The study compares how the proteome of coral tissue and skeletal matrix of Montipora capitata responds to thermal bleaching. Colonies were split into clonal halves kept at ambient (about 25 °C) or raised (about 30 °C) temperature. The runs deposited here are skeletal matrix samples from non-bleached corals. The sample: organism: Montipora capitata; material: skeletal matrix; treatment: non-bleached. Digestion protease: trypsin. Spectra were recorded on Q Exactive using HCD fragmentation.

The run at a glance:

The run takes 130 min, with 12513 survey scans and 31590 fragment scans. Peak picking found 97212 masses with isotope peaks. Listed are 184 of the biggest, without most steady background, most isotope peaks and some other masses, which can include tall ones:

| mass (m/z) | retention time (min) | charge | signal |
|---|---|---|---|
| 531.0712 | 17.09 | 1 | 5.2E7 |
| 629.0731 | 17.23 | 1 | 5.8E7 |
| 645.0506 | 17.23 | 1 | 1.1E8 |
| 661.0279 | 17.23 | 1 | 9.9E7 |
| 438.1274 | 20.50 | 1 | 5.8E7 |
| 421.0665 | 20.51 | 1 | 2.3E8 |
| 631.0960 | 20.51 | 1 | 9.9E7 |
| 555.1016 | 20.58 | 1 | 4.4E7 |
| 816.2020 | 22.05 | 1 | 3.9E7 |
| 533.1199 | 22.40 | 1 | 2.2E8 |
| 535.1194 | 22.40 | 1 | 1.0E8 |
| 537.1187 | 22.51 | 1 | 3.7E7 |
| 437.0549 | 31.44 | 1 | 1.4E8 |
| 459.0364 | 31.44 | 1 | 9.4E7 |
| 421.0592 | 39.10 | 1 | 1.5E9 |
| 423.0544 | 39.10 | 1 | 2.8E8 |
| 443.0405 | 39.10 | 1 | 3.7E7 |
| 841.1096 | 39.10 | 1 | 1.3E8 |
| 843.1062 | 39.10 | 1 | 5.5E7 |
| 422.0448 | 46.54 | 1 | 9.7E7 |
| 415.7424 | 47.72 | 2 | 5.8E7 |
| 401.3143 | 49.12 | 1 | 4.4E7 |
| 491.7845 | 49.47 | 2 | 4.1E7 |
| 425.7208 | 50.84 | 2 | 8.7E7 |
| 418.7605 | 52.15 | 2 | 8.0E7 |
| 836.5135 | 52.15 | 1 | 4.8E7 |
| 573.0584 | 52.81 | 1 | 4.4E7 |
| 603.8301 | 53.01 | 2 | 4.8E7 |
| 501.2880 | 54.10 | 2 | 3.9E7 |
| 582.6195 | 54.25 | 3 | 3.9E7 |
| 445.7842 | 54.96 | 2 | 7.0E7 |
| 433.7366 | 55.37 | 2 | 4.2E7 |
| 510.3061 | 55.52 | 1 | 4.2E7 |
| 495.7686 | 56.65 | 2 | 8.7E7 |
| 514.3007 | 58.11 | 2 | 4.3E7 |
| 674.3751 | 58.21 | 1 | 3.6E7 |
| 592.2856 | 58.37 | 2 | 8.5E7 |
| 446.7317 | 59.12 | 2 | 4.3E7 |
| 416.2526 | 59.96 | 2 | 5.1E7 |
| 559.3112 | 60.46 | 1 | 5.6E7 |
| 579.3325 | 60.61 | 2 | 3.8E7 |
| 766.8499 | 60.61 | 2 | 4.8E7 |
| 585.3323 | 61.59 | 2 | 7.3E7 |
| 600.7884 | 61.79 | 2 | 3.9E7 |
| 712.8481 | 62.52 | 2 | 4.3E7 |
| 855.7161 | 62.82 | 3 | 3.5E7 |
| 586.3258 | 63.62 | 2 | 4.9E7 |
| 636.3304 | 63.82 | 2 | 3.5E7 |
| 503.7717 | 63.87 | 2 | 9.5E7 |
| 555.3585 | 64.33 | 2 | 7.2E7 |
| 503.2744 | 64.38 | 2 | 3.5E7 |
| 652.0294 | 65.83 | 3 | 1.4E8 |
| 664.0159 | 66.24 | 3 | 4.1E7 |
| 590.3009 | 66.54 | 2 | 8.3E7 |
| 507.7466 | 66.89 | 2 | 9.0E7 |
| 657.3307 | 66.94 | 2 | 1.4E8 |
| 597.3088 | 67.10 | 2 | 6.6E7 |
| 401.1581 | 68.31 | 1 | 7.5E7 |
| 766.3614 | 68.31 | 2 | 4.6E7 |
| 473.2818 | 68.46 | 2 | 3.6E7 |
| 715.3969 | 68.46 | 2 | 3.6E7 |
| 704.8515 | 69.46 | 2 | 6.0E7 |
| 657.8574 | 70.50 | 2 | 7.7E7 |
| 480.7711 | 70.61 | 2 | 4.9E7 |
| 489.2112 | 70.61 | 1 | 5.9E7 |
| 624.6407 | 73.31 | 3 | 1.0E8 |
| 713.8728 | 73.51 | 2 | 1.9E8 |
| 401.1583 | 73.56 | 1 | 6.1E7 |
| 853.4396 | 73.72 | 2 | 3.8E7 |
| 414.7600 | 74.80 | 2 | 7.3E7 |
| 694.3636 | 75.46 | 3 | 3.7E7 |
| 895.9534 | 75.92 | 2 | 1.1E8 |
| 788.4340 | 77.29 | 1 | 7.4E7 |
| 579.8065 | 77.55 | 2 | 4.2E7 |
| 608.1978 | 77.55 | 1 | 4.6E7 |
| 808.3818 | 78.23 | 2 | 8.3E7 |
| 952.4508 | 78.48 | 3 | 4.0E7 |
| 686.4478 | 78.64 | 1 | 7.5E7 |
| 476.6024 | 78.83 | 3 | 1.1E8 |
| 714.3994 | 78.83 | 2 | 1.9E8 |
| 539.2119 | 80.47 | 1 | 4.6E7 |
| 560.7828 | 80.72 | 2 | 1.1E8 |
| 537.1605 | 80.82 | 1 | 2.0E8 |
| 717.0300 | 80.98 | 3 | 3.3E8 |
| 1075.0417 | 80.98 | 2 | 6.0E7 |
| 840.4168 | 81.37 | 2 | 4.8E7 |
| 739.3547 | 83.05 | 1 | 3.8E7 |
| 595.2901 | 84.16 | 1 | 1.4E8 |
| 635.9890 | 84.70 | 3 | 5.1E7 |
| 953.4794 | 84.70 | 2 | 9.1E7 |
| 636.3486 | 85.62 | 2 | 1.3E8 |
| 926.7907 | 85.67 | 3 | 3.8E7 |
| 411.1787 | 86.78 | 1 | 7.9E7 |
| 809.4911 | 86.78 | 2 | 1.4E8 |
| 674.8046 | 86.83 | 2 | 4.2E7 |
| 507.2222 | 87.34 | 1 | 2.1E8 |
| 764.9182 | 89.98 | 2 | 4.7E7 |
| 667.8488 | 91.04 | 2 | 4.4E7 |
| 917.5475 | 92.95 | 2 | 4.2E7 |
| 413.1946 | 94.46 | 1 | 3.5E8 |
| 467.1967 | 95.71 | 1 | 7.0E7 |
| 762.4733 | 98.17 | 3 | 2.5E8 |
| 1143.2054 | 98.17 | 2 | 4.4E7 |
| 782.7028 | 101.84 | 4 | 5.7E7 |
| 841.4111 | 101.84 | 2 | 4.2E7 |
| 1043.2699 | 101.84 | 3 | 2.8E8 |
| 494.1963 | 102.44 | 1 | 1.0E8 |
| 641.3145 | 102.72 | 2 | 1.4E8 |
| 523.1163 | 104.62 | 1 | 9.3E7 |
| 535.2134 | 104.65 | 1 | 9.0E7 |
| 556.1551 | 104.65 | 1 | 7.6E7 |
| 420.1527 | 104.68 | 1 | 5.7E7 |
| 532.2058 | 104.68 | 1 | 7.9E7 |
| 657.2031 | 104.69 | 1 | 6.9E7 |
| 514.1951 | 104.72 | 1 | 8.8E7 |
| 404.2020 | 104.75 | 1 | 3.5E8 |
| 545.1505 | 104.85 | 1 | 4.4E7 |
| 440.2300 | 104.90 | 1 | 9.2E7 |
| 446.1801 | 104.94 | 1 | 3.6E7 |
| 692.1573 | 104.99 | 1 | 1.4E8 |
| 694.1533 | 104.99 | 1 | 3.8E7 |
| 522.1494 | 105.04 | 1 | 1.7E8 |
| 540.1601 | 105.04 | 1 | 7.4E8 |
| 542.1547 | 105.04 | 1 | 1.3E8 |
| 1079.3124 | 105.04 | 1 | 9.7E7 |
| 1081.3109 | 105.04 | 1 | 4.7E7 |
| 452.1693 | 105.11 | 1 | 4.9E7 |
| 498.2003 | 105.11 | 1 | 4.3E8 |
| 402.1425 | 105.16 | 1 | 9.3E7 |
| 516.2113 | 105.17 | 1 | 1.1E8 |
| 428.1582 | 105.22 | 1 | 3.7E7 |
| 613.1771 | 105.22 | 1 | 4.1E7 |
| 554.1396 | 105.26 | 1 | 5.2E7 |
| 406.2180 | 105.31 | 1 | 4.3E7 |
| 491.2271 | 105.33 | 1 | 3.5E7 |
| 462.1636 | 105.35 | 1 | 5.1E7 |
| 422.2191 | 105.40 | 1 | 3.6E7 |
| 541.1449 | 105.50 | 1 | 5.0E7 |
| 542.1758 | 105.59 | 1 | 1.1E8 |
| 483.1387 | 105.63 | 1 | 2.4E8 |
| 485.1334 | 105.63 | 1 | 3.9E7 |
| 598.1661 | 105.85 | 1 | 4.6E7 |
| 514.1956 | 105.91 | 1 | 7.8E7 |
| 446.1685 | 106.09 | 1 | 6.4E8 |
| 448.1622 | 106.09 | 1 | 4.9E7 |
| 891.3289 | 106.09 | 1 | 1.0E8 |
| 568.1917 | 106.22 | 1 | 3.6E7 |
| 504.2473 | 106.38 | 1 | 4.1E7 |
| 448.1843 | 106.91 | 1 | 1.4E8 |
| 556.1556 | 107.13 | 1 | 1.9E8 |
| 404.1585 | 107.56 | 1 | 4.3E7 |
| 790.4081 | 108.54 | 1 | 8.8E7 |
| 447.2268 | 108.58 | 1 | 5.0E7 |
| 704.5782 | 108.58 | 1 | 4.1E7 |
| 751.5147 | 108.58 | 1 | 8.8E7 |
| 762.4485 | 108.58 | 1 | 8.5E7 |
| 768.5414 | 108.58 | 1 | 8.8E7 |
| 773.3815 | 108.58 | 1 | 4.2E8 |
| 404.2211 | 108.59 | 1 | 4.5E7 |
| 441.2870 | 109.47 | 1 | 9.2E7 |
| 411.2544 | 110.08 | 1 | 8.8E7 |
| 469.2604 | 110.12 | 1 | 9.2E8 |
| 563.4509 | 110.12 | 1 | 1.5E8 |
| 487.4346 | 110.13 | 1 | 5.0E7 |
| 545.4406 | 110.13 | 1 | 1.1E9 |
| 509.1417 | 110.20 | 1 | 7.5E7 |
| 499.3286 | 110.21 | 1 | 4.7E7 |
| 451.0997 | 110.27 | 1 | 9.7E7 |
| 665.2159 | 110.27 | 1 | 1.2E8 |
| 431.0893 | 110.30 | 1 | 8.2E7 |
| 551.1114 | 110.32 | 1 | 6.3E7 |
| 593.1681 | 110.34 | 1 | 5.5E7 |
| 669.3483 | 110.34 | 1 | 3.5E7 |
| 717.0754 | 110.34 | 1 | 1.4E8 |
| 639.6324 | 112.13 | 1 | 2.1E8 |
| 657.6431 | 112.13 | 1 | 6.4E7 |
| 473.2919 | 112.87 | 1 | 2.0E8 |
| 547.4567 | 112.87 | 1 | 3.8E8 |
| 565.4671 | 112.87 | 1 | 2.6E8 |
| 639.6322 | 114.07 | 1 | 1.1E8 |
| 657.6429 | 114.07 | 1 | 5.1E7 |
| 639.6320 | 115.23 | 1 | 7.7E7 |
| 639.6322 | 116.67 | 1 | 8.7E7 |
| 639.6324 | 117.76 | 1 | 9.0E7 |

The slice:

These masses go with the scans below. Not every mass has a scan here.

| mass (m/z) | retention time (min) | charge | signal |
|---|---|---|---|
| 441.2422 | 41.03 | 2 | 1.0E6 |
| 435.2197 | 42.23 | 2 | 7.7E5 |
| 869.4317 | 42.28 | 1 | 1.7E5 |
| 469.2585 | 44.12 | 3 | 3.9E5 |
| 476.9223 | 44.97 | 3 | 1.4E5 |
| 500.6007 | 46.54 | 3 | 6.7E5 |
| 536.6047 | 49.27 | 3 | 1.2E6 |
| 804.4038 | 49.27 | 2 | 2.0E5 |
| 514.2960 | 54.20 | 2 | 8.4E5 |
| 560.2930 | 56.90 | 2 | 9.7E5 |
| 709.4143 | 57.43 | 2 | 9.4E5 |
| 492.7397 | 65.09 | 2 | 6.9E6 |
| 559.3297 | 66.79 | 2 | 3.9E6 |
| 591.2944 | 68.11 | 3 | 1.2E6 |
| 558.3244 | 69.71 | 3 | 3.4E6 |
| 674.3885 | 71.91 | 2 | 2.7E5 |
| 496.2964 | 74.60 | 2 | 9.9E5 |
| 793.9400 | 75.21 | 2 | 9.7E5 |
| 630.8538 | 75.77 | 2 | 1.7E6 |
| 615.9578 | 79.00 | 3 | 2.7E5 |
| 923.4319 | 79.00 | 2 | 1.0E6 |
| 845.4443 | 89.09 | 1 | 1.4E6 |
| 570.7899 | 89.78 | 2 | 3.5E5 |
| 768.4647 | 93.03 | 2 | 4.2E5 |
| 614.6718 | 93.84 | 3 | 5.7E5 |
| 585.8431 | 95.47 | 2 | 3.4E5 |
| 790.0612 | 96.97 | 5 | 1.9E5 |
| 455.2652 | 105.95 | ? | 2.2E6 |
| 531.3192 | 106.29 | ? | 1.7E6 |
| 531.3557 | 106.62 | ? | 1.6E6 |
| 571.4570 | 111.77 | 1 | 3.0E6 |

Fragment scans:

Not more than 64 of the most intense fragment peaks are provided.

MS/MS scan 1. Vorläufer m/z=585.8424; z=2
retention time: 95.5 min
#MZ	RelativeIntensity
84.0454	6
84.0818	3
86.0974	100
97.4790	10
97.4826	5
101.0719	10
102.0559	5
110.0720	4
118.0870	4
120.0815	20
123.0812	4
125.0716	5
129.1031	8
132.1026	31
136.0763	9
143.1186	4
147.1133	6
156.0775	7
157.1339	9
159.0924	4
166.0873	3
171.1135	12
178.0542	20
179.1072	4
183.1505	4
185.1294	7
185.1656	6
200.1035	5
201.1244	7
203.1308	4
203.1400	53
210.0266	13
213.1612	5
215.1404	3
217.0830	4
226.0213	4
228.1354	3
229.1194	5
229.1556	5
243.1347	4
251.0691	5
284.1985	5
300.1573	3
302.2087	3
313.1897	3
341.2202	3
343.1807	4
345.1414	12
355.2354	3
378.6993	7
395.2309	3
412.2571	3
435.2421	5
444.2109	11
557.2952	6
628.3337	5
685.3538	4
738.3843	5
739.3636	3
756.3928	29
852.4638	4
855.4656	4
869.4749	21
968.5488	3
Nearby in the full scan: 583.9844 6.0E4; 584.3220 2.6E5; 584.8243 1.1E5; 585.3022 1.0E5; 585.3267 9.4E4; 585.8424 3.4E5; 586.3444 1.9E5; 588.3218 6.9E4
Call: TDQVIQALVAL (prob. 99%)
Annotated peaks: immonium Q-NH3 at 84.0454, immonium L/I at 86.0974, immonium Q at 101.0719, y1 at 132.1026, internal VA-CO at 143.1186, internal VA at 171.1135, y2-H2O at 185.1294, internal VI-CO at 185.1656, internal QA at 200.1035, y2 at 203.1400, internal VI at 213.1612, b2 at 217.0830, internal QV at 228.1354, y3-H2O at 284.1985, y3 at 302.2087, internal IQA at 313.1897, internal QVI at 341.2202, b3 at 345.1414, internal ALVA at 355.2354, internal VIQA at 412.2571, b4 at 444.2109, b5 at 557.2952, b6 at 685.3538, b7-H2O at 738.3843, b7-NH3 at 739.3636, b7 at 756.3928, b8 at 869.4749, b9 at 968.5488

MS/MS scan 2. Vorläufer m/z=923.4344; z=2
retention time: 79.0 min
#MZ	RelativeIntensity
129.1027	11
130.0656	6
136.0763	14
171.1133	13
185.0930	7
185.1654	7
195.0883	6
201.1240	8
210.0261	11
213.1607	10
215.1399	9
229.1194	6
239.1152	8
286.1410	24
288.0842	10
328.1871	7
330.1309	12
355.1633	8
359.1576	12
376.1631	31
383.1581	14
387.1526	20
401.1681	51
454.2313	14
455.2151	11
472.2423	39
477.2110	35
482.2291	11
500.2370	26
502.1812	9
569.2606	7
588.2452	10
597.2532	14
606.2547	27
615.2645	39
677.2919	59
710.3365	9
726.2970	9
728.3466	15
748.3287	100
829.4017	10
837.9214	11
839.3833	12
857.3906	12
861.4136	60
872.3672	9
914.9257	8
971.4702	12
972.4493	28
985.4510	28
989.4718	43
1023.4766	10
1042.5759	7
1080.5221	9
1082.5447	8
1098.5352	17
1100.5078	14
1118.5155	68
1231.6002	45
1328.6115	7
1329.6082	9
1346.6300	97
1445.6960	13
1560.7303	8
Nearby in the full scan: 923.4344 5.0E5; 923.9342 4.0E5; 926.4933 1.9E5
Call: LGDDVDLEQIAAETHGY (prob. 99%)
Annotated peaks: immonium Y at 136.0763, b2 at 171.1133, internal HG at 195.0883, internal DL-CO at 201.1240, internal DL at 229.1194, internal TH at 239.1152, b3 at 286.1410, internal GDD at 288.0842, internal VDL at 328.1871, internal DDV at 330.1309, y3 at 376.1631, b4-H2O at 383.1581, internal GDDV at 387.1526, b4 at 401.1681, a5 at 472.2423, y4 at 477.2110, b5-H2O at 482.2291, b5 at 500.2370, y5-H2O at 588.2452, b6-H2O at 597.2532, y5 at 606.2547, b6 at 615.2645, y6 at 677.2919, b7-H2O at 710.3365, b7 at 728.3466, y7 at 748.3287, a8 at 829.4017, b8-H2O at 839.3833, b8 at 857.3906, y8 at 861.4136, prec-NH3 2+ at 914.9257, y9-H2O at 971.4702, y9-NH3 at 972.4493, b9 at 985.4510, y9 at 989.4718, b10-H2O at 1080.5221, b10 at 1098.5352, y10-H2O at 1100.5078, y10 at 1118.5155, y11 at 1231.6002, y12-H2O at 1328.6115, y12-NH3 at 1329.6082, y12 at 1346.6300, y13 at 1445.6960, y14 at 1560.7303

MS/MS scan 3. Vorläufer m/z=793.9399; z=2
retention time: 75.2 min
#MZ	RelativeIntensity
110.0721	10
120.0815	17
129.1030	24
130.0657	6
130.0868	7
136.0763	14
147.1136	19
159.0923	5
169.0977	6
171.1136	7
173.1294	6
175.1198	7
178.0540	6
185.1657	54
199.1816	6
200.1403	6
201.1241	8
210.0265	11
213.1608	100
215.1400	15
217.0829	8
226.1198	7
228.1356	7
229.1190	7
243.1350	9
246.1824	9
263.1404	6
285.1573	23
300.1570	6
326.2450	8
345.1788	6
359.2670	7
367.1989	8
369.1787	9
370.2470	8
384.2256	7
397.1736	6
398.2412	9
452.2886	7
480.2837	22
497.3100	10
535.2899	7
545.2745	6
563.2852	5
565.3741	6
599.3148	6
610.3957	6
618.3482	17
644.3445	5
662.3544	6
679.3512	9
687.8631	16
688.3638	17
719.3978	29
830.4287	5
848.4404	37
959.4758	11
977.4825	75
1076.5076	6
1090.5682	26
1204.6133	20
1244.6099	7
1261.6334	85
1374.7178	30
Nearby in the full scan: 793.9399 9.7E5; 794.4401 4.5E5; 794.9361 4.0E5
Call: VLIGNLEETGSDLVK (prob. 99%)
Annotated peaks: y1-H2O at 129.1030, y1-NH3 at 130.0868, y1 at 147.1136, internal IG at 171.1136, a2 at 185.1657, internal NL-CO at 200.1403, internal DL-CO at 201.1241, b2 at 213.1608, internal LE-CO at 215.1400, internal NL at 228.1356, internal DL at 229.1190, internal LE at 243.1350, y2 at 246.1824, internal IGN at 285.1573, b3 at 326.2450, y3 at 359.2670, internal LIGN at 398.2412, b5-NH3 at 480.2837, b5 at 497.3100, b6 at 610.3957, y6 at 618.3482, y13-NH3 2+ at 679.3512, y13 2+ at 687.8631, y13 2+ 13C at 688.3638, y7 at 719.3978, y8-H2O at 830.4287, y8 at 848.4404, y9-H2O at 959.4758, y9 at 977.4825, y10 at 1090.5682, y11 at 1204.6133, y12-NH3 at 1244.6099, y12 at 1261.6334, y13 at 1374.7178

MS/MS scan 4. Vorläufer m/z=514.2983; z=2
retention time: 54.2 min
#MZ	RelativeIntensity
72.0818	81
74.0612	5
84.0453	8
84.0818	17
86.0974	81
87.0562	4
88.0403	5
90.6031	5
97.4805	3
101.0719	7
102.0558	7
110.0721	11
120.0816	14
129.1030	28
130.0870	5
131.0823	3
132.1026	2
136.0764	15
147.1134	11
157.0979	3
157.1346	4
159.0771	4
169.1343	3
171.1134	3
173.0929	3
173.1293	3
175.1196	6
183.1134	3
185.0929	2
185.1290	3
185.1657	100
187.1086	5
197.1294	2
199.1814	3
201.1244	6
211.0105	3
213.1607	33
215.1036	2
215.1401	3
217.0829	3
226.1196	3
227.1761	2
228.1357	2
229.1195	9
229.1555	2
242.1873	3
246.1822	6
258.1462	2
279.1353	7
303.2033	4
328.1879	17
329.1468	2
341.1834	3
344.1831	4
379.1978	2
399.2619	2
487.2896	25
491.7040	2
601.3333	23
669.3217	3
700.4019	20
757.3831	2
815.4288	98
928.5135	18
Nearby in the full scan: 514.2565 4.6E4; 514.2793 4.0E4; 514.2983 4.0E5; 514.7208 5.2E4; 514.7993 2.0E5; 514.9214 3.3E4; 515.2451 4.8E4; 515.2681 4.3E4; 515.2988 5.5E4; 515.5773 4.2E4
Call: VLDVNPSGVK (prob. 90%)
Annotated peaks: immonium V at 72.0818, immonium K-NH3 at 84.0818, immonium L/I at 86.0974, immonium N at 87.0562, immonium D at 88.0403, y1-H2O at 129.1030, y1-NH3 at 130.0870, y1 at 147.1134, internal GV at 157.0979, internal PS at 185.0929, a2 at 185.1657, internal DV-CO at 187.1086, internal LD-CO at 201.1244, b2 at 213.1607, internal DV at 215.1036, internal LD at 229.1195, y2-NH3 at 229.1555, y2 at 246.1822, y3 at 303.2033, b3 at 328.1879, internal DVN at 329.1468, internal PSGV at 341.1834, y5 at 487.2896, y6 at 601.3333, y7 at 700.4019, y8 at 815.4288, y9 at 928.5135

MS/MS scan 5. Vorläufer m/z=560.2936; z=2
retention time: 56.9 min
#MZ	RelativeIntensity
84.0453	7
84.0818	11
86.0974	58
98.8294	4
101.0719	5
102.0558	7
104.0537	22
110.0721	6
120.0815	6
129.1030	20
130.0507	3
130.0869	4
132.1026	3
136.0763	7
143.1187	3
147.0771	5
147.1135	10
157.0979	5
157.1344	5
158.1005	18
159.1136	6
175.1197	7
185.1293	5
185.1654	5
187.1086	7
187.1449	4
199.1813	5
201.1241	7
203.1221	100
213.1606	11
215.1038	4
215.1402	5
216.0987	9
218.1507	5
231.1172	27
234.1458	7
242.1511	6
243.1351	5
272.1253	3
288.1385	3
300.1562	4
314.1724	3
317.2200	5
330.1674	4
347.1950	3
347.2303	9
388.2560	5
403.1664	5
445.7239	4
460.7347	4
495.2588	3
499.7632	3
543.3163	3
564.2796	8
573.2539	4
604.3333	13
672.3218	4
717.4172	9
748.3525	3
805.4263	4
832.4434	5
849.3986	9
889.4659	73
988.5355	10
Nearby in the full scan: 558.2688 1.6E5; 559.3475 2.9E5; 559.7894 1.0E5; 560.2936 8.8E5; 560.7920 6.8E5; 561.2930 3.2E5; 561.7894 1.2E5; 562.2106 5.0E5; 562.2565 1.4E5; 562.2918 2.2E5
Call: MVGDISEAVAK (prob. 99%)
Annotated peaks: immonium E-H2O at 84.0453, immonium K-NH3 at 84.0818, immonium L/I at 86.0974, immonium E at 102.0558, immonium M at 104.0537, y1-H2O at 129.1030, y1-NH3 at 130.0869, y1 at 147.1135, internal VG at 157.0979, y2-NH3 at 201.1241, a2 at 203.1221, y2 at 218.1507, b2 at 231.1172, internal AVA at 242.1511, internal VGD at 272.1253, b3 at 288.1385, internal EAV at 300.1562, y3 at 317.2200, internal ISE at 330.1674, y4 at 388.2560, b4 at 403.1664, y6 at 604.3333, y7 at 717.4172, y8 at 832.4434, y9 at 889.4659, y10 at 988.5355

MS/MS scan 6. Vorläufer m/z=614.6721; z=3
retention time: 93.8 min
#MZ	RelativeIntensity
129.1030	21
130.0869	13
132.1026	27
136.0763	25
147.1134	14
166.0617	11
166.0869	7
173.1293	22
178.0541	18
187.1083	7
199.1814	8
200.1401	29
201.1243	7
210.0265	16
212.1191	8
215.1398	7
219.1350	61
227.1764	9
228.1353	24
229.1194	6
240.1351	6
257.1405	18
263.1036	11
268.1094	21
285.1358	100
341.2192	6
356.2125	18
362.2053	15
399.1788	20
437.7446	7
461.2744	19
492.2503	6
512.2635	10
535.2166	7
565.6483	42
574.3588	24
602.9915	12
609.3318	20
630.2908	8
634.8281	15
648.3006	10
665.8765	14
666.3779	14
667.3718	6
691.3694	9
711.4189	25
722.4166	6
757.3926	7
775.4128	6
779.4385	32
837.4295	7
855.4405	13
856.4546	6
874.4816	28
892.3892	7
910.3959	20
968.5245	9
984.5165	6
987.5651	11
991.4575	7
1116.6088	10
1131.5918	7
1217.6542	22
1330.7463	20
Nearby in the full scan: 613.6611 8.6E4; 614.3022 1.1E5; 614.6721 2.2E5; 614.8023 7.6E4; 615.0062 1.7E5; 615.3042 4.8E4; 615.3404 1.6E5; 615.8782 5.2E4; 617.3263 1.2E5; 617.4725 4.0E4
Call: FHNILTEIYHIVSQK (prob. 99%)
Annotated peaks: y1-H2O at 129.1030, y1-NH3 at 130.0869, immonium Y at 136.0763, y1 at 147.1134, internal VS at 187.1083, internal IL-CO at 199.1814, internal NI-CO at 200.1401, internal LT at 215.1398, internal IL at 227.1764, internal NI at 228.1353, a2 at 257.1405, b2 at 285.1358, internal NIL at 341.2192, y6 2+ at 356.2125, y3 at 362.2053, b3 at 399.1788, y7 2+ at 437.7446, y4 at 461.2744, b4 at 512.2635, y14 3+ at 565.6483, y5 at 574.3588, y10 2+ at 609.3318, b10 2+ at 634.8281, y11 2+ at 665.8765, y11 2+ 13C at 666.3779, b11 2+ at 691.3694, y6 at 711.4189, y12 2+ at 722.4166, b13-H2O 2+ at 775.4128, y13 2+ at 779.4385, b7-H2O at 837.4295, b7 at 855.4405, y7 at 874.4816, b8 at 968.5245, y8 at 987.5651, y9 at 1116.6088, b9 at 1131.5918, y10 at 1217.6542, y11 at 1330.7463

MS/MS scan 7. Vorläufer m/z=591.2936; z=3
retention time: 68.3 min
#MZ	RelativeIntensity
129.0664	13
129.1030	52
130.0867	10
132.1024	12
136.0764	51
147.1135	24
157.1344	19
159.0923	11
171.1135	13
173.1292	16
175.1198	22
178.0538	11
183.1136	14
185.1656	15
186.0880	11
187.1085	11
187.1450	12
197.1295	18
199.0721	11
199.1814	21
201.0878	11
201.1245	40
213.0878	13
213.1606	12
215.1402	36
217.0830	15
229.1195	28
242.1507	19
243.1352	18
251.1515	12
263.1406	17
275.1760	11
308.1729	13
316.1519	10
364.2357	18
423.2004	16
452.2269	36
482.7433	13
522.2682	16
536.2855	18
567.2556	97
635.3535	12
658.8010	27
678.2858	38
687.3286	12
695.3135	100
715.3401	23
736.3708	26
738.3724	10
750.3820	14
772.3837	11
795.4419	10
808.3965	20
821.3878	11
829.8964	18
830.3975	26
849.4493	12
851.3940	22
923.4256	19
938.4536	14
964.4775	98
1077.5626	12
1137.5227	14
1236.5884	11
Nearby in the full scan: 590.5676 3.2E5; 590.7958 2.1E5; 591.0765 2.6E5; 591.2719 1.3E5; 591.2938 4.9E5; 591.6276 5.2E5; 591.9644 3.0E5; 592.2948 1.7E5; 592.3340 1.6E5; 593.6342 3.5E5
Call: IDGLHVDVDLQDNYR (prob. 99%)
Annotated peaks: immonium Y at 136.0764, internal GL at 171.1135, y1 at 175.1198, a2 at 201.1245, b2 at 229.1195, internal LQ at 242.1507, internal LH at 251.1515, internal GLH at 308.1729, internal DGLH at 423.2004, y3 at 452.2269, b9 2+ at 482.7433, b5 at 536.2855, y4 at 567.2556, b6 at 635.3535, y5-NH3 at 678.2858, y11 2+ at 687.3286, y5 at 695.3135, b7 at 750.3820, y13 2+ at 772.3837, y6 at 808.3965, y14-NH3 2+ at 821.3878, y14 2+ at 829.8964, y14 2+ 13C at 830.3975, b8 at 849.4493, y7 at 923.4256, b9 at 964.4775, b10 at 1077.5626, y9 at 1137.5227, y10 at 1236.5884

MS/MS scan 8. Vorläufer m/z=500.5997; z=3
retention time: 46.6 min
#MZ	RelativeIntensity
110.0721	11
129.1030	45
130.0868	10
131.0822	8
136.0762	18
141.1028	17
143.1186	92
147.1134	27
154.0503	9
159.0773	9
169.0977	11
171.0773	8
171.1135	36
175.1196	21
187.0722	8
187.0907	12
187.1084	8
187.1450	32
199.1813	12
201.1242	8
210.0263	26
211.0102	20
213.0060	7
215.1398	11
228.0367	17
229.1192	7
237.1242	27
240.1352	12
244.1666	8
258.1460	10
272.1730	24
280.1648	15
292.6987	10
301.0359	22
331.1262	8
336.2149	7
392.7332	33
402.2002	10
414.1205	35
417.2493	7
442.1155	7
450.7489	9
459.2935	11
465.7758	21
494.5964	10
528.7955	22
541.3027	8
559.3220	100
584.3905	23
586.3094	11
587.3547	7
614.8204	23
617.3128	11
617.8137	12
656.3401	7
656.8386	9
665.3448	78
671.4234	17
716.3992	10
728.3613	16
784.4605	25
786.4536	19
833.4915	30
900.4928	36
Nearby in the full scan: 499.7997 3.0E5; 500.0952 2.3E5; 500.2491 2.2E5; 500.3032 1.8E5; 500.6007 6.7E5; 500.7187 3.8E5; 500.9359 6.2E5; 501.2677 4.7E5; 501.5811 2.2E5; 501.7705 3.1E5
Call: AVTGDGVNDSPALKR (prob. 99%)
Annotated peaks: a2 at 143.1186, b2 at 171.1135, y1 at 175.1196, internal VTG-H2O at 240.1352, internal VTG at 258.1460, y5 2+ at 292.6987, internal TGDG at 331.1262, y6 2+ at 336.2149, y8 2+ at 450.7489, prec-H2O 3+ at 494.5964, y10 2+ at 528.7955, y5 at 584.3905, y11 2+ at 586.3094, y12 2+ at 614.8204, y13-H2O 2+ at 656.3401, y13-H2O 2+ 13C at 656.8386, y13 2+ at 665.3448, y6 at 671.4234, y7 at 786.4536, y8 at 900.4928

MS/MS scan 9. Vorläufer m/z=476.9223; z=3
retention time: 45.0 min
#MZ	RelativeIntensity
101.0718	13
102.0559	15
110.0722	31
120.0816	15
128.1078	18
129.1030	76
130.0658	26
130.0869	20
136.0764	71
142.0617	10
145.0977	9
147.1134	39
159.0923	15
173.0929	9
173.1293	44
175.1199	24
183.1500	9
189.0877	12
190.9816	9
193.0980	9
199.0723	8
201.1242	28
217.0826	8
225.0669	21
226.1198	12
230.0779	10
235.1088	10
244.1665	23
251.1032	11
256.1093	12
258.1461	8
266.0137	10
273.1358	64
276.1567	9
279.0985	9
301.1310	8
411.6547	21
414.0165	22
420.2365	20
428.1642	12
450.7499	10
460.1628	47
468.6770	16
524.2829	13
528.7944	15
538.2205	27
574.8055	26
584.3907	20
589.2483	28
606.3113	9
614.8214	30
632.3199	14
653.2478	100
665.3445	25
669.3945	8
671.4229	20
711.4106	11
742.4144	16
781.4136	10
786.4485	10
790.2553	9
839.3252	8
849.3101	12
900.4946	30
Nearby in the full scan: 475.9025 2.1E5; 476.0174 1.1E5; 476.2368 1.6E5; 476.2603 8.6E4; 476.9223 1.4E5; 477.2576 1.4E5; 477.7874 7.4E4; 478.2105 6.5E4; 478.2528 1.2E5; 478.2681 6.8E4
Against scan 8, this peptide measures about 71.03 Da lighter. Recurring here: scan 8's y5, y6, y7, y8, y8 2+, y10 2+, y12 2+ and y13 2+.
Call: VTGDGVNDSPALKR (prob. 99%)
Annotated peaks: a2 at 173.1293, y1 at 175.1199, b2 at 201.1242, internal GDG at 230.0779, b3 at 258.1461, y8 2+ at 450.7499, y10 2+ at 528.7944, y5 at 584.3907, y12-NH3 2+ at 606.3113, y12 2+ at 614.8214, y13 2+ at 665.3445, y6 at 671.4229, y7 at 786.4485, y8 at 900.4946

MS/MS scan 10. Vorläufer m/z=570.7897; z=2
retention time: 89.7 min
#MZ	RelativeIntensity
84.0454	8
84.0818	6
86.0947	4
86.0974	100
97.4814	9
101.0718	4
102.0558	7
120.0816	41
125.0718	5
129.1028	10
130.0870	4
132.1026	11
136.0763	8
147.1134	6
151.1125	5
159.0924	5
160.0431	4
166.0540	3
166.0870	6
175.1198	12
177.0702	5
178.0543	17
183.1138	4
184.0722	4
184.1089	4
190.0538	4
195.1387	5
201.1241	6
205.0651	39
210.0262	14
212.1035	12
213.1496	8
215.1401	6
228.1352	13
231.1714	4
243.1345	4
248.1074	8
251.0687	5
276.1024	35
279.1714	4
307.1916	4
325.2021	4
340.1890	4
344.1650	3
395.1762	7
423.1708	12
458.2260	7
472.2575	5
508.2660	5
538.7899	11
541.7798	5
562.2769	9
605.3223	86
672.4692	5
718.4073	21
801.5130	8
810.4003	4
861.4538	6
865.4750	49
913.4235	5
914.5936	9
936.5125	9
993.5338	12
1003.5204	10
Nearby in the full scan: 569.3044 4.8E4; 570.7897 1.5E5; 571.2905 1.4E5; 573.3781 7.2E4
Call: M(ox)GAFLPWFR (prob. 99%)
Annotated peaks: immonium L/I at 86.0974, immonium F at 120.0816, immonium W at 159.0924, y1 at 175.1198, a2 at 177.0702, b2 at 205.0651, b3-CH4SO at 212.1035, a3 at 248.1074, b3 at 276.1024, a4 at 395.1762, b4 at 423.1708, b5-CH4SO at 472.2575, y3 at 508.2660, prec-CH4SO 2+ at 538.7899, prec-NH3 2+ at 562.2769, y4 at 605.3223, y5 at 718.4073, y6 at 865.4750, y7 at 936.5125, y8 at 993.5338

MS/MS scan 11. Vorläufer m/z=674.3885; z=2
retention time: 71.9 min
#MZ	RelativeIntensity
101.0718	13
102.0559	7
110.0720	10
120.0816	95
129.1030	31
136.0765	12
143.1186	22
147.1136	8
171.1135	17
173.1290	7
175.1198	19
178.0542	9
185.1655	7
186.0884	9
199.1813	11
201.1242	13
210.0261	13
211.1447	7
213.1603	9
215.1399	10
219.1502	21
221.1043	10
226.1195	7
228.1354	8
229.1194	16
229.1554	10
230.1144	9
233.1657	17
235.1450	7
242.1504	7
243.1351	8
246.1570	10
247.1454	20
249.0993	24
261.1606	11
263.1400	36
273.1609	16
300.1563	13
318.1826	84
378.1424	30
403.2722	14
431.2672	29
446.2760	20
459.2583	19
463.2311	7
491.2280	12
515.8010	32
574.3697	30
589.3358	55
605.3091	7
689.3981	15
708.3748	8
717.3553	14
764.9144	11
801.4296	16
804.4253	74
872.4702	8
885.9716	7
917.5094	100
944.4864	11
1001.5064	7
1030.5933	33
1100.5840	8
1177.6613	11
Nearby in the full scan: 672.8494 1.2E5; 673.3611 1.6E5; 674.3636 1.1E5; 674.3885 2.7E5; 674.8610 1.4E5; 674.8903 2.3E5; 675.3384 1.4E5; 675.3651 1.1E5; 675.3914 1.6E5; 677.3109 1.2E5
Call: GLFIIDDKGTLR (prob. 99%)
Annotated peaks: immonium F at 120.0816, a2 at 143.1186, b2 at 171.1135, y1 at 175.1198, internal ID-CO at 201.1242, internal TL at 215.1399, internal ID at 229.1194, internal LF-CO at 233.1657, internal LF at 261.1606, b3 at 318.1826, a4 at 403.2722, b4 at 431.2672, y4 at 446.2760, y8 2+ at 459.2583, y9 2+ at 515.8010, y5 at 574.3697, y10 2+ at 589.3358, y6 at 689.3981, y7 at 804.4253, y8 at 917.5094, y9 at 1030.5933, y10 at 1177.6613

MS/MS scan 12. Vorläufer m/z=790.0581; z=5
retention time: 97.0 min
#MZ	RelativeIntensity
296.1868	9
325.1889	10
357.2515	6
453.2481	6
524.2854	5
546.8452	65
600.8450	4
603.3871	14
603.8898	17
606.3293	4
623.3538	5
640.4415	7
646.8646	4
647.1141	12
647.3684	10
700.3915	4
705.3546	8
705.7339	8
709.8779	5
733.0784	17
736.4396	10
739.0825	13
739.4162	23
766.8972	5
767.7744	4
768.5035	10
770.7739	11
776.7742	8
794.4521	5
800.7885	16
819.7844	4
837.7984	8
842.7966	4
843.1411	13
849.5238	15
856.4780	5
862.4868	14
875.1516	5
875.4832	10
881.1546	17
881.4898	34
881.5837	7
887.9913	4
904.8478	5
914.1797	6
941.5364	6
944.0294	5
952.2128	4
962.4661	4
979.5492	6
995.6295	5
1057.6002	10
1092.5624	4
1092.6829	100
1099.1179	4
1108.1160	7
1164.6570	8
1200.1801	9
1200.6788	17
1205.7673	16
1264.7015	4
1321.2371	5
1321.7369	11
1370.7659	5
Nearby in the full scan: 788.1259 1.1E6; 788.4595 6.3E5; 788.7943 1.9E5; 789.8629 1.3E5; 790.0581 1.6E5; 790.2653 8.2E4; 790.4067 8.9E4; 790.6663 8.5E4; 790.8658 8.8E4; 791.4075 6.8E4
Call: HLQLAVRNDEELNKLLAGVTIAQGGVLPNIQAVLLPK isolated at M+1 (prob. 50%) or HLQLAVRNDEELNKLLAGVTIAQ(deam)GGVLPNIQAVLLPK (prob. 35%) or something else (prob. 15%)
Annotated peaks under the best match: internal LPN at 325.1889, y3 at 357.2515, internal PNIQ at 453.2481, b9 2+ at 524.2854, y10 2+ at 546.8452, y11 2+ at 603.3871, y11 2+ 13C at 603.8898, internal PNIQAV at 623.3538, y6 at 640.4415, b12 2+ at 709.8779, b20 3+ at 739.0825, b20 3+ 13C at 739.4162, b13 2+ at 766.8972, y7 at 768.5035, b21 3+ at 776.7742, b23 3+ at 843.1411, b25 3+ at 881.1546, b25 3+ 13C at 881.4898, y8 at 881.5837, b26 3+ at 914.1797, b16 2+ at 944.0294, b17 2+ at 979.5492, y9 at 995.6295, b19 2+ at 1057.6002, y10 at 1092.6829, b20-H2O 2+ at 1099.1179, b20 2+ at 1108.1160, b21 2+ at 1164.6570, b22 2+ at 1200.1801, b22 2+ 13C at 1200.6788, y11 at 1205.7673, b25 2+ at 1321.2371, b25 2+ 13C at 1321.7369, b26 2+ at 1370.7659

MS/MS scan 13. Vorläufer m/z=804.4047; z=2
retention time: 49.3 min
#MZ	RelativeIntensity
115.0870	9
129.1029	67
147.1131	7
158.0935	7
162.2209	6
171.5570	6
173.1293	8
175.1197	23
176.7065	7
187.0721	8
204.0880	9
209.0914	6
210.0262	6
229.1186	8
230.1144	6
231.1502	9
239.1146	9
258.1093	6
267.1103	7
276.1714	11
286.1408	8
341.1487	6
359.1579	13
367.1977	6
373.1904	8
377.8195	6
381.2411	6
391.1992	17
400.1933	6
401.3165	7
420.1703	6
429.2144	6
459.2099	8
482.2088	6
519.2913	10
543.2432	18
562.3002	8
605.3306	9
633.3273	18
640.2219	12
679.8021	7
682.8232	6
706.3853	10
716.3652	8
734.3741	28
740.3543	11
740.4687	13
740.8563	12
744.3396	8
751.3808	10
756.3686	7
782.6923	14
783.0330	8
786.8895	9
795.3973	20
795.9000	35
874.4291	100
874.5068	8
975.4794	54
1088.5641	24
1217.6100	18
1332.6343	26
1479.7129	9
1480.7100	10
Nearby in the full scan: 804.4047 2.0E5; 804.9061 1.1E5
Call: KFDELTPEESKER (prob. 99%)
Annotated peaks: y1-NH3 at 158.0935, y1 at 175.1197, b2 at 276.1714, b3-H2O at 373.1904, b3 at 391.1992, internal DELT at 459.2099, y4 at 519.2913, a5 at 605.3306, b5 at 633.3273, a6 at 706.3853, b6-H2O at 716.3652, b6 at 734.3741, y12 2+ at 740.3543, y12 2+ 13C at 740.8563, prec-H2O 2+ at 795.3973, prec-H2O 2+ 13C at 795.9000, y7 at 874.4291, y8 at 975.4794, y9 at 1088.5641, y10 at 1217.6100, y11 at 1332.6343, y12 at 1479.7129, y12 13C at 1480.7100

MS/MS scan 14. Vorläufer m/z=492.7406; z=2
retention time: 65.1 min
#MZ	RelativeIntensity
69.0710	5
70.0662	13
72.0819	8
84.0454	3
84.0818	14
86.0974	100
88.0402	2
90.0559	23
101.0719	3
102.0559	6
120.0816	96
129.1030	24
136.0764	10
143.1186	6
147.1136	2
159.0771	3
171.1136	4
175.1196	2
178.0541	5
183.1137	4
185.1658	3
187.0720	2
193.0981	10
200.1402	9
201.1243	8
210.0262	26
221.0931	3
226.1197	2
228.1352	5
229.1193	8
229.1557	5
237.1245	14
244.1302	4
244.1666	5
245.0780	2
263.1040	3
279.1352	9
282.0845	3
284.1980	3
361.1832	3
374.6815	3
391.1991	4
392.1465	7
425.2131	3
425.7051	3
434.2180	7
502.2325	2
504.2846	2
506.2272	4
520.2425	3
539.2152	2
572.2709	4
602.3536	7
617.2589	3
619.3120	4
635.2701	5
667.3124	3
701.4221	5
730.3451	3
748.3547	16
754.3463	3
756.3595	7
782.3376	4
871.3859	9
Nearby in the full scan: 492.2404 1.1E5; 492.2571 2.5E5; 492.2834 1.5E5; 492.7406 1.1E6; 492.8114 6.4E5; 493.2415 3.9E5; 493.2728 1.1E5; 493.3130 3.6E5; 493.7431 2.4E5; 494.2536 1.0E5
Call: IDKFDEFA (prob. 99%)
Annotated peaks: immonium E-H2O at 84.0454, immonium K-NH3 at 84.0818, immonium L/I at 86.0974, immonium D at 88.0402, y1 at 90.0559, immonium E at 102.0559, immonium F at 120.0816, a2 at 201.1243, b2 at 229.1193, y2 at 237.1245, b4-NH3 2+ at 244.1302, internal DE at 245.0780, internal FD at 263.1040, b6 2+ at 374.6815, internal DKF at 391.1991, internal FDE at 392.1465, b4 at 504.2846, internal DKFD at 506.2272, internal KFDE at 520.2425, internal FDEF at 539.2152, b5 at 619.3120, b6-H2O at 730.3451, b6 at 748.3547, y6 at 756.3595, y7 at 871.3859

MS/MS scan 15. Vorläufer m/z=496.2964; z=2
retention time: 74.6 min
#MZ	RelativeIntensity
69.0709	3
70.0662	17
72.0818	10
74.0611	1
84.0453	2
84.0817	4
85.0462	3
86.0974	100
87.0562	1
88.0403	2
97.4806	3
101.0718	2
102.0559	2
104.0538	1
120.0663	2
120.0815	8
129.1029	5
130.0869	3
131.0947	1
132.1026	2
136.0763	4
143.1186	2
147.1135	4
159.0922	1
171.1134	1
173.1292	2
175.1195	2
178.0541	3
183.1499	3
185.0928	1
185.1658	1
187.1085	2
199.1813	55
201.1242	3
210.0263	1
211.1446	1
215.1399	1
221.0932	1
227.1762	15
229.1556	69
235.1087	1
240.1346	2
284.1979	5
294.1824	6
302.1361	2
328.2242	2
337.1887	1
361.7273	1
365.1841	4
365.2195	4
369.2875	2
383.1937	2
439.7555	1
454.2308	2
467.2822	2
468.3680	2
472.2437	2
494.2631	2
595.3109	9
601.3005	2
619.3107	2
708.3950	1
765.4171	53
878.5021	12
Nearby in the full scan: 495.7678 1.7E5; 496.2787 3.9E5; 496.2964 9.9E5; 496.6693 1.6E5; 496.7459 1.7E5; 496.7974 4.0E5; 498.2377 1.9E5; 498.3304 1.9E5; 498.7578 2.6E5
Call: ILGITEAFK (prob. 99%)
Annotated peaks: immonium T at 74.0611, immonium E-H2O at 84.0453, immonium K-NH3 at 84.0817, immonium L/I at 86.0974, immonium E at 102.0559, immonium F at 120.0815, y1-H2O at 129.1029, y1-NH3 at 130.0869, internal LG-CO at 143.1186, y1 at 147.1135, internal LG at 171.1134, a2 at 199.1813, internal IT at 215.1399, b2 at 227.1762, b3 at 284.1979, y2 at 294.1824, internal TEA at 302.1361, y3 at 365.2195, y8 2+ at 439.7555, y4 at 494.2631, y5 at 595.3109, y6 at 708.3950, y7 at 765.4171, y8 at 878.5021

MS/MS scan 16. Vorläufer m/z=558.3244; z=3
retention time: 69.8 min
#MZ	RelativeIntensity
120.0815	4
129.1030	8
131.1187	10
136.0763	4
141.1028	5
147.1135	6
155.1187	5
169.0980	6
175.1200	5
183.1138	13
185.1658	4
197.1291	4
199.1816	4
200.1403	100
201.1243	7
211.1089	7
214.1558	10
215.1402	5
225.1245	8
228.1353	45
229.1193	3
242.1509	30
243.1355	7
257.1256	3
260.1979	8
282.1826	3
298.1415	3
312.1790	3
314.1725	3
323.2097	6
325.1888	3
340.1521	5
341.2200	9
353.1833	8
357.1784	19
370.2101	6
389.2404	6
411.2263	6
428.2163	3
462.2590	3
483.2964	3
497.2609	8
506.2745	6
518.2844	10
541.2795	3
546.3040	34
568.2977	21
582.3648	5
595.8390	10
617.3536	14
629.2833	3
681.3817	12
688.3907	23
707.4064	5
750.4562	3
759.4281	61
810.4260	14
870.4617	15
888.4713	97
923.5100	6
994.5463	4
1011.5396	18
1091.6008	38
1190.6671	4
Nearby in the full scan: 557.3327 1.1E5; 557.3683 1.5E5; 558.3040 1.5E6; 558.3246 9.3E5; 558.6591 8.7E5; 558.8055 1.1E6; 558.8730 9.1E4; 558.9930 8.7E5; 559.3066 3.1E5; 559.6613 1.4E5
Call: IQQIVPALELANAHR (prob. 99%)
Annotated peaks: y1 at 175.1200, a2 at 214.1558, b2-NH3 at 225.1245, b2 at 242.1509, internal ANA at 257.1256, internal PAL at 282.1826, y2 at 312.1790, internal ALE at 314.1725, internal QIV at 341.2200, b3-NH3 at 353.1833, b3 at 370.2101, internal PALE at 411.2263, internal ELAN at 428.2163, y8 2+ at 462.2590, b4 at 483.2964, y4 at 497.2609, y10 2+ at 546.3040, y5 at 568.2977, b5 at 582.3648, y11 2+ at 595.8390, y6 at 681.3817, y13-H2O 2+ at 707.4064, b7 at 750.4562, y7 at 810.4260, y8 at 923.5100, y9 at 994.5463, y10 at 1091.6008, y11 at 1190.6671

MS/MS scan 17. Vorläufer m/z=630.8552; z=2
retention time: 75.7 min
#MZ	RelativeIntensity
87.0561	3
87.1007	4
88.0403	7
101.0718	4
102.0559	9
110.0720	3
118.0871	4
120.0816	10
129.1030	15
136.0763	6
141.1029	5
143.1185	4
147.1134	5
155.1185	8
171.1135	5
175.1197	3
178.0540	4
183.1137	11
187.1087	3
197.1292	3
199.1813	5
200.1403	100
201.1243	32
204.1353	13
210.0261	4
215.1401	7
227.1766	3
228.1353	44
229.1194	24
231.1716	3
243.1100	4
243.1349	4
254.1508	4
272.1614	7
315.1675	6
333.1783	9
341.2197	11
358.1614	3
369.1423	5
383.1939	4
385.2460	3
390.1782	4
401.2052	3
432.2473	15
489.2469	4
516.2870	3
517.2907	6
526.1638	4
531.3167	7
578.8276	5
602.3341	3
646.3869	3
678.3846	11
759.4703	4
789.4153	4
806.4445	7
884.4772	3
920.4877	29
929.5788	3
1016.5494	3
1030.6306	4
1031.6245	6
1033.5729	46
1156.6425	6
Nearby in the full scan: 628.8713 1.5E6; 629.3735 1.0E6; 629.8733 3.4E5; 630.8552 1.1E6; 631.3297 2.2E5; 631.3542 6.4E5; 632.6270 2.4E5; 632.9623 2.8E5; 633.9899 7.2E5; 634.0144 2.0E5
Call: NILNQFVVEGK (prob. 99%)
Annotated peaks: a1 at 87.0561, immonium Q at 101.0718, immonium E at 102.0559, immonium F at 120.0816, y1-H2O at 129.1030, y1 at 147.1134, y2-NH3 at 187.1087, internal IL-CO at 199.1813, a2 at 200.1403, internal VE-CO at 201.1243, y2 at 204.1353, internal IL at 227.1766, b2 at 228.1353, internal VE at 229.1194, internal NQ at 243.1100, y3-H2O at 315.1675, y3 at 333.1783, b3 at 341.2197, internal NQF at 390.1782, y4 at 432.2473, internal NQFV at 489.2469, y9 2+ at 517.2907, y5 at 531.3167, y6 at 678.3846, y7-NH3 at 789.4153, y7 at 806.4445, y8 at 920.4877, y9-NH3 at 1016.5494, y9 at 1033.5729

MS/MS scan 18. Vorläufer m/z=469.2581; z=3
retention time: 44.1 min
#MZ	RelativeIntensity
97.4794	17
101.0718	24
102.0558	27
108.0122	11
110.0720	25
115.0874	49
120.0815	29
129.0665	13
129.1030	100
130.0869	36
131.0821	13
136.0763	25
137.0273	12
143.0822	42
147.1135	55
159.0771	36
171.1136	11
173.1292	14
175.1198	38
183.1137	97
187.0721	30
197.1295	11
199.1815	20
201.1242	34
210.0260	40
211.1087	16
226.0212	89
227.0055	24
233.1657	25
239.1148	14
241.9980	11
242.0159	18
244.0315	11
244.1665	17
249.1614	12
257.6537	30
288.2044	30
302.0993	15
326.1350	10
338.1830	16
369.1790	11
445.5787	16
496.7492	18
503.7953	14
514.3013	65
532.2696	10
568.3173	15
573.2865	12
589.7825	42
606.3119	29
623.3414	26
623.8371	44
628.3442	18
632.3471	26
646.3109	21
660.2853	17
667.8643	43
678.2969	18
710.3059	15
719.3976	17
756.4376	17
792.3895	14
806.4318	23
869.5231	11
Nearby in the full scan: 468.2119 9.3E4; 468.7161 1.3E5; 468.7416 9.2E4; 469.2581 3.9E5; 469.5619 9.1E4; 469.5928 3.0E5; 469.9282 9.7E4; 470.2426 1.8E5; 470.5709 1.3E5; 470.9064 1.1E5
Call: AAQEHLKNPEIR (prob. 99%)
Annotated peaks: immonium Q at 101.0718, immonium E at 102.0558, immonium H at 110.0720, a2 at 115.0874, b2 at 143.0822, y1 at 175.1198, y4 2+ at 257.6537, y2 at 288.2044, y11 3+ at 445.5787, y8 2+ at 503.7953, y4 at 514.3013, y9 2+ at 568.3173, y10-H2O 2+ at 623.3414, y10-NH3 2+ at 623.8371, y5 at 628.3442, y10 2+ at 632.3471, y11 2+ at 667.8643, y6 at 756.4376, y7 at 869.5231

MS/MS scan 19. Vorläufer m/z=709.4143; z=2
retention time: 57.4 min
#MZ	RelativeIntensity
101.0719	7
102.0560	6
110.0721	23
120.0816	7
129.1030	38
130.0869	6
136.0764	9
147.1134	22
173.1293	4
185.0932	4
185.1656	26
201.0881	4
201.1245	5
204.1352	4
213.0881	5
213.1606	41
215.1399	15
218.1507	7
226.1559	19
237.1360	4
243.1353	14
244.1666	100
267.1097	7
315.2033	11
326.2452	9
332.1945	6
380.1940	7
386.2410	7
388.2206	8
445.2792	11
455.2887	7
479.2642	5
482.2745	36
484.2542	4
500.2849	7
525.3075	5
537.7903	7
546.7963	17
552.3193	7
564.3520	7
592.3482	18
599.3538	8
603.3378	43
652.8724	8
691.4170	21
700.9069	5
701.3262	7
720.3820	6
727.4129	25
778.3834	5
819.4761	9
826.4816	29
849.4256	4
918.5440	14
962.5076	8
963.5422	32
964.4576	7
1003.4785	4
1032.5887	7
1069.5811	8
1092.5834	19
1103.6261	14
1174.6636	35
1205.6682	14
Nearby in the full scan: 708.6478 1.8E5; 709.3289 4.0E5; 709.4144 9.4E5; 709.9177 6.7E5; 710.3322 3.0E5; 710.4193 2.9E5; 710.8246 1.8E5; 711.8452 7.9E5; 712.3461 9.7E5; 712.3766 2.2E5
Call: LVVEHIQVNAAPK (prob. 99%)
Annotated peaks: immonium Q at 101.0719, immonium E at 102.0560, immonium H at 110.0721, y1-H2O at 129.1030, y1-NH3 at 130.0869, y1 at 147.1134, a2 at 185.1656, b2 at 213.1606, y2-H2O at 226.1559, y2 at 244.1666, internal EH at 267.1097, y3 at 315.2033, internal EHI at 380.1940, y4 at 386.2410, internal VEHI at 479.2642, y5 at 500.2849, b10 2+ at 552.3193, y6 at 599.3538, y11 2+ at 603.3378, y12 2+ at 652.8724, b6 at 691.4170, prec-NH3 2+ at 700.9069, y7 at 727.4129, b7 at 819.4761, b8 at 918.5440, b9 at 1032.5887, b10 at 1103.6261, b11 at 1174.6636, y11 at 1205.6682

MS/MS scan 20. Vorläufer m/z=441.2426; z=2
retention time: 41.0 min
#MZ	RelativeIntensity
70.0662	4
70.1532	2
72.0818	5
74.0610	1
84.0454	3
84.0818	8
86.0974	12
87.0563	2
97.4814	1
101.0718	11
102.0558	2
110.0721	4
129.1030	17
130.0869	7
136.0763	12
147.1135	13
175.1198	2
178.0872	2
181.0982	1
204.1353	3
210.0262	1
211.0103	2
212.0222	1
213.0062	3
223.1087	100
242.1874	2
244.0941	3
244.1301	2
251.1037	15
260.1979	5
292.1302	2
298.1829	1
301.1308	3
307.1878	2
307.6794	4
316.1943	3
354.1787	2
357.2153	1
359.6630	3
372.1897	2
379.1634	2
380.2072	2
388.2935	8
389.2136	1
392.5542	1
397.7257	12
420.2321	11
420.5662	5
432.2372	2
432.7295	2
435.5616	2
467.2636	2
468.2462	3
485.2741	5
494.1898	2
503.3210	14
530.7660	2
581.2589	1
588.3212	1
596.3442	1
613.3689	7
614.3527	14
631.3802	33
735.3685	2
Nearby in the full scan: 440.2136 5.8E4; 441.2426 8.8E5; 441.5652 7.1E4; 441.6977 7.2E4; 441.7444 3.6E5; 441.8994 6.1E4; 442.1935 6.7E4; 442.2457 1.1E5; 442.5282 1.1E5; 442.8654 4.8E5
Call: SYQDKLK (prob. 99%)
Annotated peaks: immonium Q-NH3 at 84.0454, immonium K-NH3 at 84.0818, immonium L/I at 86.0974, immonium Q at 101.0718, y1-H2O at 129.1030, y1-NH3 at 130.0869, immonium Y at 136.0763, y1 at 147.1135, a2 at 223.1087, y2-H2O at 242.1874, internal QD at 244.0941, internal DK at 244.1301, b2 at 251.1037, y2 at 260.1979, internal YQ at 292.1302, y5-H2O 2+ at 307.1878, y5-NH3 2+ at 307.6794, y5 2+ at 316.1943, internal DKL at 357.2153, internal QDK at 372.1897, b3 at 379.1634, y3 at 388.2935, y6-NH3 2+ at 389.2136, y6 2+ at 397.7257, prec-H2O 2+ at 432.2372, prec-NH3 2+ at 432.7295, internal QDKL at 485.2741, b4 at 494.1898, y4 at 503.3210, y5-H2O at 613.3689, y5-NH3 at 614.3527, y5 at 631.3802, b6 at 735.3685

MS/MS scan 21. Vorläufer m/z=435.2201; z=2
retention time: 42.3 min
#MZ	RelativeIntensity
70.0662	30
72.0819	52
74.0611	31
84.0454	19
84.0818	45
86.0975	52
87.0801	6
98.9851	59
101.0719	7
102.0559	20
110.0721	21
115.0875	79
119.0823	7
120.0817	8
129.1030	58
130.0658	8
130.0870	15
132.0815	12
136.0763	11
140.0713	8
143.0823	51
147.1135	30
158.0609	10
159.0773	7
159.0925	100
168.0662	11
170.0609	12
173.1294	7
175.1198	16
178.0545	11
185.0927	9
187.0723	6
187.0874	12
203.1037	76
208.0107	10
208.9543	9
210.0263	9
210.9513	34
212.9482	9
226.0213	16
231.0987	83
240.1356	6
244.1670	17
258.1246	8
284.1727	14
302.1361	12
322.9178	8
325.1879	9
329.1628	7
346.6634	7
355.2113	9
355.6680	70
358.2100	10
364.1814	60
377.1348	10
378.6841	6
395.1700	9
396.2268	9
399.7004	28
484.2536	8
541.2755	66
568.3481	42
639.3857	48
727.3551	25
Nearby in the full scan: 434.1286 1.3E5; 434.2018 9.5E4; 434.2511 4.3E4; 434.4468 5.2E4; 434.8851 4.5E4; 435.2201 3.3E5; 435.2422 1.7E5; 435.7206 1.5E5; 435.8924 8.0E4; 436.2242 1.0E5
Call: AAWGEAHK (prob. 99%)
Annotated peaks: immonium E-H2O at 84.0454, immonium K-NH3 at 84.0818, immonium E at 102.0559, immonium H at 110.0721, a2 at 115.0875, y1-H2O at 129.1030, y1-NH3 at 130.0870, b2 at 143.0823, y1 at 147.1135, immonium W at 159.0925, y2 at 284.1727, b3 at 329.1628, y3 at 355.2113, y6-NH3 2+ at 355.6680, y6 2+ at 364.1814, internal GEAH at 395.1700, y7 2+ at 399.7004, y4 at 484.2536, y5 at 541.2755, y6 at 727.3551

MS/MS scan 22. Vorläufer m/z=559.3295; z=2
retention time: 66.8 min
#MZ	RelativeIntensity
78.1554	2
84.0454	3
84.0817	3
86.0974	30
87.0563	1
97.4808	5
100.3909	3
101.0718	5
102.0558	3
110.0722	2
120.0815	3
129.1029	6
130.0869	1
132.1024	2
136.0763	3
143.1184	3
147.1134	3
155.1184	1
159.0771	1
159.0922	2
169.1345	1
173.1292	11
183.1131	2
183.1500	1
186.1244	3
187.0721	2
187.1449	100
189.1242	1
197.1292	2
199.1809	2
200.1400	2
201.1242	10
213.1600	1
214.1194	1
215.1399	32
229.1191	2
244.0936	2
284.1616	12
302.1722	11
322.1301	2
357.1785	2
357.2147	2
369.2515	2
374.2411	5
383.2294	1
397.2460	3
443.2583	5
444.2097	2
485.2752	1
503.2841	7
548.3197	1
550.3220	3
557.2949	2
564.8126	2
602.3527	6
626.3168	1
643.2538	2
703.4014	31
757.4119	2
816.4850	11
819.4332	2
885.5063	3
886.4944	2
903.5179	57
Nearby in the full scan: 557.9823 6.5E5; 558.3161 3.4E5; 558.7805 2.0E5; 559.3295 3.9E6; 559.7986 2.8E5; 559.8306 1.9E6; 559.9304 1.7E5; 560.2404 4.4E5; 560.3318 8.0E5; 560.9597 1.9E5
Call: TLSITVENIK (prob. 99%)
Annotated peaks: immonium E-H2O at 84.0454, immonium K-NH3 at 84.0817, immonium L/I at 86.0974, immonium N at 87.0563, immonium E at 102.0558, y1-H2O at 129.1029, y1-NH3 at 130.0869, y1 at 147.1134, internal LS-CO at 173.1292, internal LS-H2O at 183.1131, a2 at 187.1449, b2-H2O at 197.1292, internal LS at 201.1242, b2 at 215.1399, internal VE at 229.1191, internal EN at 244.0936, b3-H2O at 284.1616, b3 at 302.1722, internal ENI at 357.1785, y3-NH3 at 357.2147, y3 at 374.2411, b4-H2O at 397.2460, y8-H2O 2+ at 443.2583, internal TVEN at 444.2097, y4-H2O at 485.2752, y4 at 503.2841, prec-H2O 2+ at 550.3220, y5 at 602.3527, y6 at 703.4014, y7 at 816.4850, y8-H2O at 885.5063, y8-NH3 at 886.4944, y8 at 903.5179

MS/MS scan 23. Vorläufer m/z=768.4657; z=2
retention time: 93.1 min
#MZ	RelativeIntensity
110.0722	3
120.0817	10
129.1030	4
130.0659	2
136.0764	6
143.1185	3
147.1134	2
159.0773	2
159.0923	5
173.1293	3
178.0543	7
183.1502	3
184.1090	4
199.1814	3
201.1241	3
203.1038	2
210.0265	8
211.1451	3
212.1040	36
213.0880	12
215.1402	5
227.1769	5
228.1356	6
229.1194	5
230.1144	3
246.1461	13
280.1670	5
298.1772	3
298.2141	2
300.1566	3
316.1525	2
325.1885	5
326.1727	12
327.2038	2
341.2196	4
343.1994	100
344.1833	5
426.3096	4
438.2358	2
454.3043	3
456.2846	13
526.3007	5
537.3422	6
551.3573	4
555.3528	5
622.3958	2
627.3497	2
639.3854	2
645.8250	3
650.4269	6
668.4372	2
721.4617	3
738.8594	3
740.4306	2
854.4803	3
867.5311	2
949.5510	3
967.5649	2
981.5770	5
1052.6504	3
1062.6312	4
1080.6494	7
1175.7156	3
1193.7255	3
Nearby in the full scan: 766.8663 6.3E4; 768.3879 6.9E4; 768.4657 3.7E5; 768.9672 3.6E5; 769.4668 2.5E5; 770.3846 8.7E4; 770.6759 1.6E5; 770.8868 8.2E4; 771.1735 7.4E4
Call: LLAGVTIAQGGVLPNI (prob. 99%)
Annotated peaks: internal VT-CO at 173.1293, internal LP-CO at 183.1502, internal PN-CO at 184.1090, a2 at 199.1814, internal VT at 201.1241, internal LP at 211.1451, internal PN at 212.1040, internal TI at 215.1402, b2 at 227.1769, y2-H2O at 228.1356, y2-NH3 at 229.1194, y2 at 246.1461, b3 at 298.2141, y3-H2O at 325.1885, y3-NH3 at 326.1727, internal GGVL at 327.2038, internal LAGV at 341.2196, y3 at 343.1994, a5 at 426.3096, b5 at 454.3043, y4 at 456.2846, b6-H2O at 537.3422, b6 at 555.3528, b7-H2O at 650.4269, b7 at 668.4372, b8-H2O at 721.4617, b9 at 867.5311, b11 at 981.5770, a12 at 1052.6504, b12-H2O at 1062.6312, b12 at 1080.6494, b13-H2O at 1175.7156, b13 at 1193.7255

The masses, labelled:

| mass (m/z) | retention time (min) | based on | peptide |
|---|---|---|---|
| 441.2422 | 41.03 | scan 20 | SYQDKLK |
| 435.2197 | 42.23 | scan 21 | AAWGEAHK |
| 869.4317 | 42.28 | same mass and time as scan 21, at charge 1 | AAWGEAHK |
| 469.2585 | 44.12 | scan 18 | AAQEHLKNPEIR |
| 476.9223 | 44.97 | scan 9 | VTGDGVNDSPALKR |
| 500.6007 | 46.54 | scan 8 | AVTGDGVNDSPALKR |
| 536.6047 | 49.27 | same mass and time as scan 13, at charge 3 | KFDELTPEESKER |
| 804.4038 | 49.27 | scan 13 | KFDELTPEESKER |
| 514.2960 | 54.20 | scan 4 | VLDVNPSGVK |
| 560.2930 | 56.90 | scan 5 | MVGDISEAVAK |
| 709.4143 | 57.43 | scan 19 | LVVEHIQVNAAPK |
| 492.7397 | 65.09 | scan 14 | IDKFDEFA |
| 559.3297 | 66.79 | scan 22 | TLSITVENIK |
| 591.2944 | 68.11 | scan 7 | IDGLHVDVDLQDNYR |
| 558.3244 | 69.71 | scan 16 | IQQIVPALELANAHR |
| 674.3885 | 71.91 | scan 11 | GLFIIDDKGTLR |
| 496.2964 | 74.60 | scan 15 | ILGITEAFK |
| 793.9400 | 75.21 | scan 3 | VLIGNLEETGSDLVK |
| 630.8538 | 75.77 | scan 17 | NILNQFVVEGK |
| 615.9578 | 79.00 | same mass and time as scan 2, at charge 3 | LGDDVDLEQIAAETHGY |
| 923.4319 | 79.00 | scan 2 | LGDDVDLEQIAAETHGY |
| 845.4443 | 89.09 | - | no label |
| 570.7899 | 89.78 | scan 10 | M(ox)GAFLPWFR |
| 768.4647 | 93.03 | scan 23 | LLAGVTIAQGGVLPNI |
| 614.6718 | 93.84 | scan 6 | FHNILTEIYHIVSQK |
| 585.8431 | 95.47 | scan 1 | TDQVIQALVAL |
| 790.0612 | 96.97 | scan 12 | HLQLAVRNDEELNKLLAGVTIAQGGVLPNIQAVLLPK isolated at M+1 (uncertain) |
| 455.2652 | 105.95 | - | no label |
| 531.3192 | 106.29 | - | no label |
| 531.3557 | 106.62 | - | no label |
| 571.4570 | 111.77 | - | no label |